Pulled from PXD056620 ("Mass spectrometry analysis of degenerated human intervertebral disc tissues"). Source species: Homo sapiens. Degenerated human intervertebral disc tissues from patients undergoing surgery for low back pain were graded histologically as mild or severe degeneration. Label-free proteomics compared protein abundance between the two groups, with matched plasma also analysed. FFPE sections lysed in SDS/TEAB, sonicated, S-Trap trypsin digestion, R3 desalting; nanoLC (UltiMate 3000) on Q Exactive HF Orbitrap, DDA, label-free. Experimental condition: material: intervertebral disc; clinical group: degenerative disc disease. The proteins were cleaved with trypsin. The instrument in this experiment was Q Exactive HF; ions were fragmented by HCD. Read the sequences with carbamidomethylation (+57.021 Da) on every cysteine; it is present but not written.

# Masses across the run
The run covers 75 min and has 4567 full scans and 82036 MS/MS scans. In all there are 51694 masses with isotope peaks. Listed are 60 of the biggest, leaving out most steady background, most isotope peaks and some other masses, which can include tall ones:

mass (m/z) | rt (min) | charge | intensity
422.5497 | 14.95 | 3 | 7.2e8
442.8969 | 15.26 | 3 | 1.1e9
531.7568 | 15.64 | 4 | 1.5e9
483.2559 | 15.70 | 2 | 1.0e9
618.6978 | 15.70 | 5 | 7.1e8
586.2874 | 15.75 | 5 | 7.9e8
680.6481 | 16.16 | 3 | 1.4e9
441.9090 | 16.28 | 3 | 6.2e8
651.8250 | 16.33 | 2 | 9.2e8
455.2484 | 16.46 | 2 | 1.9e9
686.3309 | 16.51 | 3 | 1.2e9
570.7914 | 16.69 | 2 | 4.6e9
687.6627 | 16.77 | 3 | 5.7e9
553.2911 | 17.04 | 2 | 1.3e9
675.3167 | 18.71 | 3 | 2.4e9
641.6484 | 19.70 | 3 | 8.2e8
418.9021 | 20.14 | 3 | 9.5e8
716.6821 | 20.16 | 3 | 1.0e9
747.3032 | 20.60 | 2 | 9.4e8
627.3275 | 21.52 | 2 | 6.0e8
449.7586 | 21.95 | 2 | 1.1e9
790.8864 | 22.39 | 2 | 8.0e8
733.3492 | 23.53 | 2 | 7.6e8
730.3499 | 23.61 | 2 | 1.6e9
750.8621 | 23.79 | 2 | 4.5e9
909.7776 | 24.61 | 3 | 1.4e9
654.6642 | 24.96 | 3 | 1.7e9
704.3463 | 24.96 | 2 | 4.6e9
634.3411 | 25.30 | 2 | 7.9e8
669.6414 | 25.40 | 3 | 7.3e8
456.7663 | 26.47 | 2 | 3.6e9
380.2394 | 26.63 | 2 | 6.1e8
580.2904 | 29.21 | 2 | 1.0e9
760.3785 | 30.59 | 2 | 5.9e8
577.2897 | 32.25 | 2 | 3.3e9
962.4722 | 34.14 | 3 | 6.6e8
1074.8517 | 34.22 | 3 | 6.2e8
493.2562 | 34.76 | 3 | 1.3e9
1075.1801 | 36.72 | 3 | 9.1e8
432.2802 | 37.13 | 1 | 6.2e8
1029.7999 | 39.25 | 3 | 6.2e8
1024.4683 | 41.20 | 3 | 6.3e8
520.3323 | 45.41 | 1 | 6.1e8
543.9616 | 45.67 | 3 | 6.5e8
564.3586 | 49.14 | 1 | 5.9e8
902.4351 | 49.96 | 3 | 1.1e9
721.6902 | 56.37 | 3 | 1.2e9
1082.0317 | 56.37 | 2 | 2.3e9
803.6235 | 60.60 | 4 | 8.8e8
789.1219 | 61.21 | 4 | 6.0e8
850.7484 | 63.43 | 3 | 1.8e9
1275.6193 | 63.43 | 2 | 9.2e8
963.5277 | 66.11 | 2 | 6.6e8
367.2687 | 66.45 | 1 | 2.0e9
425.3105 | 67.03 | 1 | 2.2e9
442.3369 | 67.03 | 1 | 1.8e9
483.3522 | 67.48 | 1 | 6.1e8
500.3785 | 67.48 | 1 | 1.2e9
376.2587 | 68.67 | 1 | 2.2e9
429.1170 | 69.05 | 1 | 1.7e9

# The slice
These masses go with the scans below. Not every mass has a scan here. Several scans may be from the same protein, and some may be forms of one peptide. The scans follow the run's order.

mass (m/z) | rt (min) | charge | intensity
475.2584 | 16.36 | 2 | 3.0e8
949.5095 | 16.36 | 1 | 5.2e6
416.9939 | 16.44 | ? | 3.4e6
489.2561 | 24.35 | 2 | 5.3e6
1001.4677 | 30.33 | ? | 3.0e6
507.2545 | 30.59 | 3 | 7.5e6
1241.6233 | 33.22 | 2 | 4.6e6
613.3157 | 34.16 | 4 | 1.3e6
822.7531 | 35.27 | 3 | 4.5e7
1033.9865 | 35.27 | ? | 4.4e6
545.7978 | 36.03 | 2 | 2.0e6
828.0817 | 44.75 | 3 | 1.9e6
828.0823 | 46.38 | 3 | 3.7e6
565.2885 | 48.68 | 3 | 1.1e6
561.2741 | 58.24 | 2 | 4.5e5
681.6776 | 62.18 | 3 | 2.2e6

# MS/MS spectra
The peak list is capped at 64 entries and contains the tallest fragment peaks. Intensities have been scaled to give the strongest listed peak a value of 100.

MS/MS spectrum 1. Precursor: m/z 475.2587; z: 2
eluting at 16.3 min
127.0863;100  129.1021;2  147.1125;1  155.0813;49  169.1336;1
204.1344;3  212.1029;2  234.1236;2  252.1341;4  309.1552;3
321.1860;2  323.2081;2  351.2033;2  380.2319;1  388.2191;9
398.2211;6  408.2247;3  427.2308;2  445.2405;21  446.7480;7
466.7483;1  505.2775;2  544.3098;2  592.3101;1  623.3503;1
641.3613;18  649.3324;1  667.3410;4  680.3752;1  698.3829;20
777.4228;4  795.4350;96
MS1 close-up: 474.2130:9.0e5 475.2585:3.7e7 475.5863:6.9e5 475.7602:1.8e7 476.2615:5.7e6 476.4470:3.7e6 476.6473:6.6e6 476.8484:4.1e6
Call: GPPGPVGPSGK - high
Protein: Collagen alpha-1(II) chain (COL2A1, P02458) (or a close relative)
Peaks accounted for: 147.1125 y1, 204.1344 y2, 388.2191 y4, 445.2405 y5, 544.3098 y6, 641.3613 y7, 321.1860 y7(2+), 698.3829 y8, 795.4350 y9, 398.2211 y9(2+), 446.7480 y10(2+), 155.0813 b2, 252.1341 b3, 309.1552 b4, 505.2775 b6, 129.1021 y1-18, 427.2308 y5-18, 623.3503 y7-18, 680.3752 y8-18, 777.4228 y9-18, 234.1236 b3-18, 127.0863 a2, 466.7483 precursor-17(2+), 351.2033 internal PGPV, 408.2247 internal PGPVG

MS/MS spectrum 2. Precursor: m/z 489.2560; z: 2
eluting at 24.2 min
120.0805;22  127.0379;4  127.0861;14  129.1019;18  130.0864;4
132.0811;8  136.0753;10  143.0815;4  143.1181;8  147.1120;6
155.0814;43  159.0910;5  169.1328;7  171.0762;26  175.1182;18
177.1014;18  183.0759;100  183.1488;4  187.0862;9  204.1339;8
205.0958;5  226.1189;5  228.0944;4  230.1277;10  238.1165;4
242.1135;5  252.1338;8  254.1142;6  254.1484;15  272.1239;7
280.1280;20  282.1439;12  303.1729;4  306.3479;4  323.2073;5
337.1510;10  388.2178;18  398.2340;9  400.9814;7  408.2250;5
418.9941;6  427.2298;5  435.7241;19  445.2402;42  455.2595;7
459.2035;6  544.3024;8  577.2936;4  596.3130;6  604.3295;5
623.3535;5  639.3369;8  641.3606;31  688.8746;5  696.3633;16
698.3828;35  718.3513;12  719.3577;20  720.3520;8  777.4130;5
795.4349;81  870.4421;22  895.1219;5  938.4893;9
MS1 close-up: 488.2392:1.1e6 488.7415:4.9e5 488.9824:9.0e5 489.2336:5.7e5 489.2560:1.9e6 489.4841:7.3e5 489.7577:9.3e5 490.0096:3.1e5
Compared with scan 1, this peptide measures about 27.99 Da heavier. The peaks in common include scan 1's y1, y2, y4, y5, y6, y7, y8 and y9. Moved by the same mass: scan 1's b2 to 183.0759, b3 to 280.1280, b4 to 337.1510.
Call: (fo)-GPPGPVGPSGK - medium
Protein: Collagen alpha-1(II) chain (COL2A1, P02458) (or a close relative), if the peptide is right
Peaks accounted for: 147.1120 y1, 204.1339 y2, 388.2178 y4, 445.2402 y5, 544.3024 y6, 641.3606 y7, 698.3828 y8, 795.4349 y9, 183.0759 b2, 280.1280 b3, 337.1510 b4, 129.1019 y1-18, 130.0864 y1-17, 427.2298 y5-18, 623.3535 y7-18, 155.0814 a2, 252.1338 a3, 242.1135 internal GPS, 254.1484 internal GPV, 408.2250 internal PGPVG

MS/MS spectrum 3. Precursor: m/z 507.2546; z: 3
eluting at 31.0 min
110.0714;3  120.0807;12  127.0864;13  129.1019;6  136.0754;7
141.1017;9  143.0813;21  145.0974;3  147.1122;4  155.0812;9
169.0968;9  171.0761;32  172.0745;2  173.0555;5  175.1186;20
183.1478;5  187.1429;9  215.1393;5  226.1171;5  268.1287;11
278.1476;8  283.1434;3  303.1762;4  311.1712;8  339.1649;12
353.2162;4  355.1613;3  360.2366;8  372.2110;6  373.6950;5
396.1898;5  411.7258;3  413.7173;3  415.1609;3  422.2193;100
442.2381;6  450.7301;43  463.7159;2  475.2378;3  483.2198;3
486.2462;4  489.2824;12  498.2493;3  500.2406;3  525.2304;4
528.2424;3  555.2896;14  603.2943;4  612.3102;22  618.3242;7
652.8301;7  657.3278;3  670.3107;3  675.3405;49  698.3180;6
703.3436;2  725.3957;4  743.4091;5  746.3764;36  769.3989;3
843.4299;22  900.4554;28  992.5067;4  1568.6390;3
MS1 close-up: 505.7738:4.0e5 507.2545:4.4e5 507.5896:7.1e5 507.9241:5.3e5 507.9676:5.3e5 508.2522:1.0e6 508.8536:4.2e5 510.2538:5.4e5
Call: DGANGIP(ox)GPIGP(ox)P(ox)GPR - very low
Protein: Collagen alpha-1(II) chain (COL2A1, P02458), if the peptide is right
Peaks accounted for: 175.1186 y1, 442.2381 y4, 555.2896 y5, 278.1476 y5(2+), 612.3102 y6, 725.3957 y7, 411.7258 y8(2+), 992.5067 y10, 173.0555 b2, 415.1609 b5, 528.2424 b6, 698.3180 b8, 670.3107 a8

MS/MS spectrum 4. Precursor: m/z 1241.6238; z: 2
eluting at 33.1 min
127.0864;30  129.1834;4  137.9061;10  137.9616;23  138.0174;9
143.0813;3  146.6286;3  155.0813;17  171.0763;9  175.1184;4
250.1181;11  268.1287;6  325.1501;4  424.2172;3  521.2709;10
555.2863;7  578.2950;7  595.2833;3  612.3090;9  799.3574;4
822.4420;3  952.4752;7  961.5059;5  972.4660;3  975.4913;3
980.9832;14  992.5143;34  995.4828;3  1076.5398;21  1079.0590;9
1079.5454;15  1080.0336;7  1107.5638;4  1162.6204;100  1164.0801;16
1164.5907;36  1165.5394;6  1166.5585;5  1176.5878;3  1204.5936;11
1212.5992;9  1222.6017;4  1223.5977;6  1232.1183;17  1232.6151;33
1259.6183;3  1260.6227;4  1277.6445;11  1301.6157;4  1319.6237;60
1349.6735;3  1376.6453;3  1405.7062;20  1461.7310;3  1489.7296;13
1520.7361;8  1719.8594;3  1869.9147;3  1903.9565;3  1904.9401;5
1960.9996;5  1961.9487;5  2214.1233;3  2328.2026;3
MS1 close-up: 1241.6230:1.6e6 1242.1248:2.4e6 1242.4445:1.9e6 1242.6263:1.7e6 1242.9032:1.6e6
Call: GPP(ox)GPVGP(ox)SGKDGANGIP(ox)GPIGP(ox)P(ox)GPR - very low; else GPP(ox)GPVGP(ox)SGKDGANGIP(ox)GPIGPP(ox)GP(ox)R - very low
These differ only in where the modification sits.
Protein: Collagen alpha-1(II) chain (COL2A1, P02458), if the peptide is right
Peaks accounted for under the best match: 175.1184 y1, 555.2863 y5, 612.3090 y6, 822.4420 y8, 992.5143 y10, 1162.6204 y12, 1904.9401 y20, 1961.9487 y21, 1079.5454 y23(2+), 1164.5907 y25(2+), 155.0813 b2, 268.1287 b3, 325.1501 b4, 521.2709 b6, 578.2950 b7, 595.2833 y6-17, 975.4913 y10-17, 1204.5936 y26-17(2+), 250.1181 b3-18, 127.0864 a2, 1232.6151 precursor-18(2+), 143.0813 internal P(ox)G-28, 171.0763 internal P(ox)G, 424.2172 internal P(ox)GPVG

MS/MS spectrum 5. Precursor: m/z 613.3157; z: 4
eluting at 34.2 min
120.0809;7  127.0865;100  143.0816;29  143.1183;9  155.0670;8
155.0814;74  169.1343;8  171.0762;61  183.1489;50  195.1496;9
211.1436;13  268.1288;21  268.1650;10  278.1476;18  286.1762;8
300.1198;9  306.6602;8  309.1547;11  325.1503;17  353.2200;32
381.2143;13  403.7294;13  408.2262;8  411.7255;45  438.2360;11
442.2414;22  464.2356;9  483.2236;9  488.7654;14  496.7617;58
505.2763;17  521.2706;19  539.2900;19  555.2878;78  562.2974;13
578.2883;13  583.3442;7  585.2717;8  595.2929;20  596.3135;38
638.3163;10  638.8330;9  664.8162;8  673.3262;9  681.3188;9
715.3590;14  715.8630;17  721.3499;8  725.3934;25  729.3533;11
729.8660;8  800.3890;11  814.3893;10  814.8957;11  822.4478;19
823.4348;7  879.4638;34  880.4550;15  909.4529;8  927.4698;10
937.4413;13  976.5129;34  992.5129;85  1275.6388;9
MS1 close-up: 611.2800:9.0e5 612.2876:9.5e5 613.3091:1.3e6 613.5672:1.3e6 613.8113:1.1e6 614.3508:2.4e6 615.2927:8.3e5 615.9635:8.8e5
Relative to scan 1, the neutral mass is about 1500.73 Da heavier. Shared peaks include that scan's b2, b4 and b6.
Call: GPPGPVGPSGKDGANGIP(ox)GPIGP(ox)P(ox)GPR - low; else GPPGPVGPSGKDGANGIP(ox)GP(ox)IGPP(ox)GPR - very low
These differ only in where the modification sits.
Protein: Collagen alpha-1(II) chain (COL2A1, P02458), if the peptide is right
Peaks accounted for under the best match: 442.2414 y4, 555.2878 y5, 278.1476 y5(2+), 306.6602 y6(2+), 725.3934 y7, 822.4478 y8, 411.7255 y8(2+), 879.4638 y9, 992.5129 y10, 496.7617 y10(2+), 638.8330 y13(2+), 155.0814 b2, 309.1547 b4, 505.2763 b6, 562.2974 b7, 673.3262 b16(2+), 729.8660 b17(2+), 814.8957 b19(2+), 664.8162 b16-17(2+), 721.3499 b17-17(2+), 127.0865 a2, 143.0816 internal P(ox)G-28, 171.0762 internal P(ox)G, 183.1489 internal PI-28, 211.1436 internal PI, 268.1288 internal P(ox)GP, 268.1650 internal GPI, 381.2143 internal IP(ox)GP, 408.2262 internal PGPVG, 438.2360 internal PVGPS

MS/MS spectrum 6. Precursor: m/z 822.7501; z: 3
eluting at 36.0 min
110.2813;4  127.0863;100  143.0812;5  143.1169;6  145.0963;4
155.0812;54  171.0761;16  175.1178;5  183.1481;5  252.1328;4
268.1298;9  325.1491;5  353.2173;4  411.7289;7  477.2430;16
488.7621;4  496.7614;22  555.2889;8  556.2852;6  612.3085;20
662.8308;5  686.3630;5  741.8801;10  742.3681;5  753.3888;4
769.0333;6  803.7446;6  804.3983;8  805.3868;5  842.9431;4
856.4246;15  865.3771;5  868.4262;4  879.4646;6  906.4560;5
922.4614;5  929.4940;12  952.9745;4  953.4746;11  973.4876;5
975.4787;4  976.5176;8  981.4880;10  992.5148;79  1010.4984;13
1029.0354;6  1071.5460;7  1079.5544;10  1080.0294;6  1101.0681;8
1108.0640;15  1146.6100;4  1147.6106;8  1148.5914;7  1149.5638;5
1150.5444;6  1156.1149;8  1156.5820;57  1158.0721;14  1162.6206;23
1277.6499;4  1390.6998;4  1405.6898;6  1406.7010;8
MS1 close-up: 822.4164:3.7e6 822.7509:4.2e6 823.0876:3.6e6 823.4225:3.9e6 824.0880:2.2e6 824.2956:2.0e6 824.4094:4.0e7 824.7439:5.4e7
Call: GPP(ox)GPVGPSGKDGANGIP(ox)GPIGP(ox)P(ox)GPR - very low; else GPP(ox)GPVGPSGKDGANGIP(ox)GPIGPP(ox)GP(ox)R - very low
These differ only in where the modification sits.
Protein: Collagen alpha-1(II) chain (COL2A1, P02458), if the peptide is right
Peaks accounted for under the best match: 175.1178 y1, 555.2889 y5, 612.3085 y6, 411.7289 y8(2+), 879.4646 y9, 992.5148 y10, 496.7614 y10(2+), 1162.6206 y12, 973.4876 y21(2+), 1071.5460 y23(2+), 1156.5820 y25(2+), 803.7446 y26(3+), 155.0812 b2, 268.1298 b3, 325.1491 b4, 975.4787 y10-17, 127.0863 a2, 143.0812 internal P(ox)G-28, 171.0761 internal P(ox)G

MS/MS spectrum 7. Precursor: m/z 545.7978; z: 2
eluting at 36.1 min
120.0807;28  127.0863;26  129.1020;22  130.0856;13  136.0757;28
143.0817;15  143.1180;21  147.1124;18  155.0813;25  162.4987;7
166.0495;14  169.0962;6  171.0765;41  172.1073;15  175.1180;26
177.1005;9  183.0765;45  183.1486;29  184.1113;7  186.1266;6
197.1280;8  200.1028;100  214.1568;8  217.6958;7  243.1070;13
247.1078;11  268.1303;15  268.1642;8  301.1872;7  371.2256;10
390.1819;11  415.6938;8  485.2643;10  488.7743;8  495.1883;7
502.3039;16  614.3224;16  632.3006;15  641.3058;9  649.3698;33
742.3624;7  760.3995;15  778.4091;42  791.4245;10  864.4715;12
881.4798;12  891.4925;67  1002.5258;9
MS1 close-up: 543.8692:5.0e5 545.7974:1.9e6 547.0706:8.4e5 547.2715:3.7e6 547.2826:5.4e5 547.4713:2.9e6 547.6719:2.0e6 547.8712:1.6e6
Call: AQLEFNQIK - fairly high
Protein: Myosin-7 (MYH7, P12883) (or a close relative)
Peaks accounted for: 147.1124 y1, 502.3039 y4, 649.3698 y5, 778.4091 y6, 891.4925 y7, 200.1028 b2, 129.1020 y1-18, 130.0856 y1-17, 371.2256 y3-17, 760.3995 y6-18, 1002.5258 y8-17, 183.0765 b2-17, 172.1073 a2, 243.1070 internal NQ, 120.0807 imm. F

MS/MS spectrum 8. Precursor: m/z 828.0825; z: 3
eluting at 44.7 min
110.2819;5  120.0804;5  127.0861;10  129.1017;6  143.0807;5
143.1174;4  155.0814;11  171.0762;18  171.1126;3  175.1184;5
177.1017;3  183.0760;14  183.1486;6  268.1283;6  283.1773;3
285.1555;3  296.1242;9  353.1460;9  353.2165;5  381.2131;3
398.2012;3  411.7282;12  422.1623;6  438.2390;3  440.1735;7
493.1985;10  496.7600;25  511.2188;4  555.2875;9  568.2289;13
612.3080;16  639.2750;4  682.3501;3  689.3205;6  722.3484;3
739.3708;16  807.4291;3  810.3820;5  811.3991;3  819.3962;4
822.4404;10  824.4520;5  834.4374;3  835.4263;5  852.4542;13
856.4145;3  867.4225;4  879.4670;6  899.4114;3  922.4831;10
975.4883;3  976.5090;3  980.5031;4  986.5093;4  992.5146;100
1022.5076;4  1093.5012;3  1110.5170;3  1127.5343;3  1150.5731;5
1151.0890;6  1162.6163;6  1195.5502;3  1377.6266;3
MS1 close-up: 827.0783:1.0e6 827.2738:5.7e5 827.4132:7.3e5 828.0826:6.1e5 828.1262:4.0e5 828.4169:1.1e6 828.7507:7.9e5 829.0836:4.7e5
Call: GPP(ox)GP(ox)VGPSGKDGANGIP(ox)GPIGP(ox)P(ox)GPR - very low; else GPP(ox)GP(ox)VGPSGKDGANGIP(ox)GPIGPP(ox)GP(ox)R - very low; else GPP(ox)GPVGP(ox)SGKDGANGIP(ox)GPIGPP(ox)GP(ox)R - very low; else GPP(ox)GPVGP(ox)SGKDGANGIP(ox)GPIGP(ox)P(ox)GPR - very low
These differ only in where the modification sits.
Protein: Collagen alpha-1(II) chain (COL2A1, P02458), if the peptide is right
Peaks accounted for under the best match: 175.1184 y1, 555.2875 y5, 612.3080 y6, 822.4404 y8, 411.7282 y8(2+), 879.4670 y9, 992.5146 y10, 496.7600 y10(2+), 1162.6163 y12, 155.0814 b2, 268.1283 b3, 1377.6266 b16, 689.3205 b16(2+), 975.4883 y10-17, 127.0861 a2, 143.0807 internal P(ox)G-28, 143.1174 internal GI-28, 171.0762 internal P(ox)G, 171.1126 internal GI, 285.1555 internal NGI, 381.2131 internal IP(ox)GP, 398.2012 internal NGIP(ox)

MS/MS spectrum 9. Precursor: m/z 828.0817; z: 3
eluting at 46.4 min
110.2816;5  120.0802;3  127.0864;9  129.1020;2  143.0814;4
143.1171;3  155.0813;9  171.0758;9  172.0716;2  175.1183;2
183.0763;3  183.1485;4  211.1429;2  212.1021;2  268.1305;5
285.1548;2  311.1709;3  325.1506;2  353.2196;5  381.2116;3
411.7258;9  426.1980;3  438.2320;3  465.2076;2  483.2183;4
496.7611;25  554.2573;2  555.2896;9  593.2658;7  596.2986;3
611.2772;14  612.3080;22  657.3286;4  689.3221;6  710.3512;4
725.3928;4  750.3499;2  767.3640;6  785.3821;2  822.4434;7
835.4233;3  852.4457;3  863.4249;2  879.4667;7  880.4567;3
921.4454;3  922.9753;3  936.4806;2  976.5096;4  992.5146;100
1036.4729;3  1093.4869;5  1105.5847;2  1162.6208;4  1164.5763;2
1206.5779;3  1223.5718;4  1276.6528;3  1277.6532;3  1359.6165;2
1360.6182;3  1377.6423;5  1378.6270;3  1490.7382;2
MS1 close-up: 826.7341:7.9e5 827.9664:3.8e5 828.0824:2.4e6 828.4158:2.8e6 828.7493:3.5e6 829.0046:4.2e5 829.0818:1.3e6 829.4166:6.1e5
Call: GPP(ox)GP(ox)VGPSGKDGANGIP(ox)GPIGP(ox)P(ox)GPR - very low; else GPP(ox)GPVGP(ox)SGKDGANGIP(ox)GPIGP(ox)P(ox)GPR - very low; else GPP(ox)GP(ox)VGPSGKDGANGIP(ox)GPIGPP(ox)GP(ox)R - very low; else GPP(ox)GPVGP(ox)SGKDGANGIP(ox)GPIGPP(ox)GP(ox)R - very low
These differ only in where the modification sits.
Protein: Collagen alpha-1(II) chain (COL2A1, P02458), if the peptide is right
Peaks accounted for under the best match: 175.1183 y1, 555.2896 y5, 612.3080 y6, 725.3928 y7, 822.4434 y8, 411.7258 y8(2+), 879.4667 y9, 992.5146 y10, 496.7611 y10(2+), 1105.5847 y11, 1162.6208 y12, 1276.6528 y13, 1164.5763 y25(2+), 155.0813 b2, 268.1305 b3, 325.1506 b4, 1206.5779 b14, 1377.6423 b16, 689.3221 b16(2+), 1490.7382 b17, 1359.6165 b16-18, 1360.6182 b16-17, 127.0864 a2, 143.0814 internal P(ox)G-28, 171.0758 internal P(ox)G, 172.0716 internal NG, 183.1485 internal PI-28, 211.1429 internal PI, 285.1548 internal NGI, 381.2116 internal IP(ox)GP, 438.2320 internal P(ox)GPIG, 1277.6532 y13 iso1

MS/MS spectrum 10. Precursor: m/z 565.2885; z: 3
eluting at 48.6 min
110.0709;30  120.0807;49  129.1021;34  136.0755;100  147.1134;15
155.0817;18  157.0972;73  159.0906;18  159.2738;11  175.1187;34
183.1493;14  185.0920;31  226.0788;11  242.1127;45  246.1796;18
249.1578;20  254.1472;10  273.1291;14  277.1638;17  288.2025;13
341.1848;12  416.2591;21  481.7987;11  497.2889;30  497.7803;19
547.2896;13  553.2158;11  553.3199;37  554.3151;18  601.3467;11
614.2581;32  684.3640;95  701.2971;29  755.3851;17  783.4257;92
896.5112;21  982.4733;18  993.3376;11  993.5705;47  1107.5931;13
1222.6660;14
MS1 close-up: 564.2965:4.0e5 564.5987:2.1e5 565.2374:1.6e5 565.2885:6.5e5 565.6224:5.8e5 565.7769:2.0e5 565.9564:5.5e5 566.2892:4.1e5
Call: SPGVMDNPLVMHQLR - high
Protein: Myosin-7 (MYH7, P12883)
Peaks accounted for: 175.1187 y1, 288.2025 y2, 416.2591 y3, 553.3199 y4, 277.1638 y4(2+), 684.3640 y5, 783.4257 y6, 896.5112 y7, 993.5705 y8, 497.2889 y8(2+), 1107.5931 y9, 554.3151 y9(2+), 755.3851 y13(2+), 185.0920 b2, 242.1127 b3, 341.1848 b4, 701.2971 b7, 157.0972 a2, 155.0817 internal PG, 254.1472 internal PGV, 614.2581 internal PGVMDN, 110.0709 imm. H

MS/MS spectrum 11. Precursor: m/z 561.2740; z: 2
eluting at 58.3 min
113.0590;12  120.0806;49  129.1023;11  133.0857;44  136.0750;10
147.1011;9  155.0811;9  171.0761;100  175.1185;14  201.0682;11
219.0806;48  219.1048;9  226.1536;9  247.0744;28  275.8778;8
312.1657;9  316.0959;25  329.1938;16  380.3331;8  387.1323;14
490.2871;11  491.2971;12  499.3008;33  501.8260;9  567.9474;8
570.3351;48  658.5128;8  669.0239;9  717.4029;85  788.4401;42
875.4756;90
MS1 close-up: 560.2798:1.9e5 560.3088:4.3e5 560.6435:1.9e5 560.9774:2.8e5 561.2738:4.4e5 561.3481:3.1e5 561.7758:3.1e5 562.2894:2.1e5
Call: DMSAFAGLGPR - high
Protein: Collagen alpha-1(II) chain (COL2A1, P02458)
Peaks accounted for: 175.1185 y1, 329.1938 y3, 499.3008 y5, 570.3351 y6, 717.4029 y7, 788.4401 y8, 875.4756 y9, 247.0744 b2, 312.1657 y3-17, 316.0959 b3-18, 387.1323 b4-18, 219.0806 a2, 155.0811 internal GP, 120.0806 imm. F

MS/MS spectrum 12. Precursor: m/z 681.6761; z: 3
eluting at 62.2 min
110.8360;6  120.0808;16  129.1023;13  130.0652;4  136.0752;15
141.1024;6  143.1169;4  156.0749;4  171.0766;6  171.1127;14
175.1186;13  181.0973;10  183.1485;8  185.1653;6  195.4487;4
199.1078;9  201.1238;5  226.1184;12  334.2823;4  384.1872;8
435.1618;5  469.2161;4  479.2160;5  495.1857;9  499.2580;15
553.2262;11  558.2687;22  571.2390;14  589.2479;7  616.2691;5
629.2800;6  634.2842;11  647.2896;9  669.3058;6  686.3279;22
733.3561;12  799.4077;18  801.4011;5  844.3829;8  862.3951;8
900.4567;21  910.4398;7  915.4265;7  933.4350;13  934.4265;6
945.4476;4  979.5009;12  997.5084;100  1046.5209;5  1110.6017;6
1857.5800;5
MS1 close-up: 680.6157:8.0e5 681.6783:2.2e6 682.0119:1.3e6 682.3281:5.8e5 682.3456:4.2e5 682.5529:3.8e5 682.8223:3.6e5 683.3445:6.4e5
Call: TGPQSYVEALPTIQGYYR - high
Protein: Fibronectin type III domain-containing protein 1 (FNDC1, Q4ZHG4)
Peaks accounted for: 175.1186 y1, 558.2687 y4, 686.3279 y5, 799.4077 y6, 900.4567 y7, 997.5084 y8, 499.2580 y8(2+), 1110.6017 y9, 384.1872 b4, 634.2842 b6, 733.3561 b7, 862.3951 b8, 933.4350 b9, 1046.5209 b10, 669.3058 y5-17, 979.5009 y8-18, 616.2691 b6-18, 844.3829 b8-18, 915.4265 b9-18, 171.1127 internal PT-28, 181.0973 internal PT-18, 199.1078 internal PT, 226.1184 internal PQ, 479.2160 internal SYVE, 136.0752 imm. Y

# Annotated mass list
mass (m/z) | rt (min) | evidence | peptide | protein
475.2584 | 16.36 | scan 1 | GPPGPVGPSGK | COL2A1 (or a close relative)
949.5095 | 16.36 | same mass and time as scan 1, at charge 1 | GPPGPVGPSGK | COL2A1 (or a close relative)
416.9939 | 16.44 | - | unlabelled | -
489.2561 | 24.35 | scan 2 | (fo)-GPPGPVGPSGK (uncertain) | COL2A1 (or a close relative), if the peptide is right
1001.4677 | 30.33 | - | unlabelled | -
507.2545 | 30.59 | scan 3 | DGANGIP(ox)GPIGP(ox)P(ox)GPR (only a guess) | COL2A1, if the peptide is right
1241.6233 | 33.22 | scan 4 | GPP(ox)GPVGP(ox)SGKDGANGIP(ox)GPIGP(ox)P(ox)GPR (only a guess) | COL2A1, if the peptide is right
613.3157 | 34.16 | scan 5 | GPPGPVGPSGKDGANGIP(ox)GPIGP(ox)P(ox)GPR (uncertain) | COL2A1, if the peptide is right
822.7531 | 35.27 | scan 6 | GPP(ox)GPVGPSGKDGANGIP(ox)GPIGP(ox)P(ox)GPR (only a guess) | COL2A1, if the peptide is right
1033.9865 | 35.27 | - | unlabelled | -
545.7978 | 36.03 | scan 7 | AQLEFNQIK | MYH7 (or a close relative)
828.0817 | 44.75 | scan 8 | GPP(ox)GP(ox)VGPSGKDGANGIP(ox)GPIGP(ox)P(ox)GPR (only a guess) | COL2A1, if the peptide is right
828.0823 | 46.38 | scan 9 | GPP(ox)GP(ox)VGPSGKDGANGIP(ox)GPIGP(ox)P(ox)GPR (only a guess) | COL2A1, if the peptide is right
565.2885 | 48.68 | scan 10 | SPGVMDNPLVMHQLR | MYH7
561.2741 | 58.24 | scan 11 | DMSAFAGLGPR | COL2A1
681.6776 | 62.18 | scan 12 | TGPQSYVEALPTIQGYYR | FNDC1

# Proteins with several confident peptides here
- Scans 1 and 11: 2 peptides of Collagen alpha-1(II) chain (COL2A1, P02458). These scans cover residues 1164-1174 and 1219-1229 of its 1487 residues. 1 of the peptides could also come from a close relative. Scans 2, 3, 4, 5, 6, 8 and 9 may belong here too.
- Scans 7 and 10: 2 peptides of Myosin-7 (MYH7, P12883). These scans cover residues 680-694 and 1561-1569 of its 1935 residues. 1 of the peptides could also come from a close relative.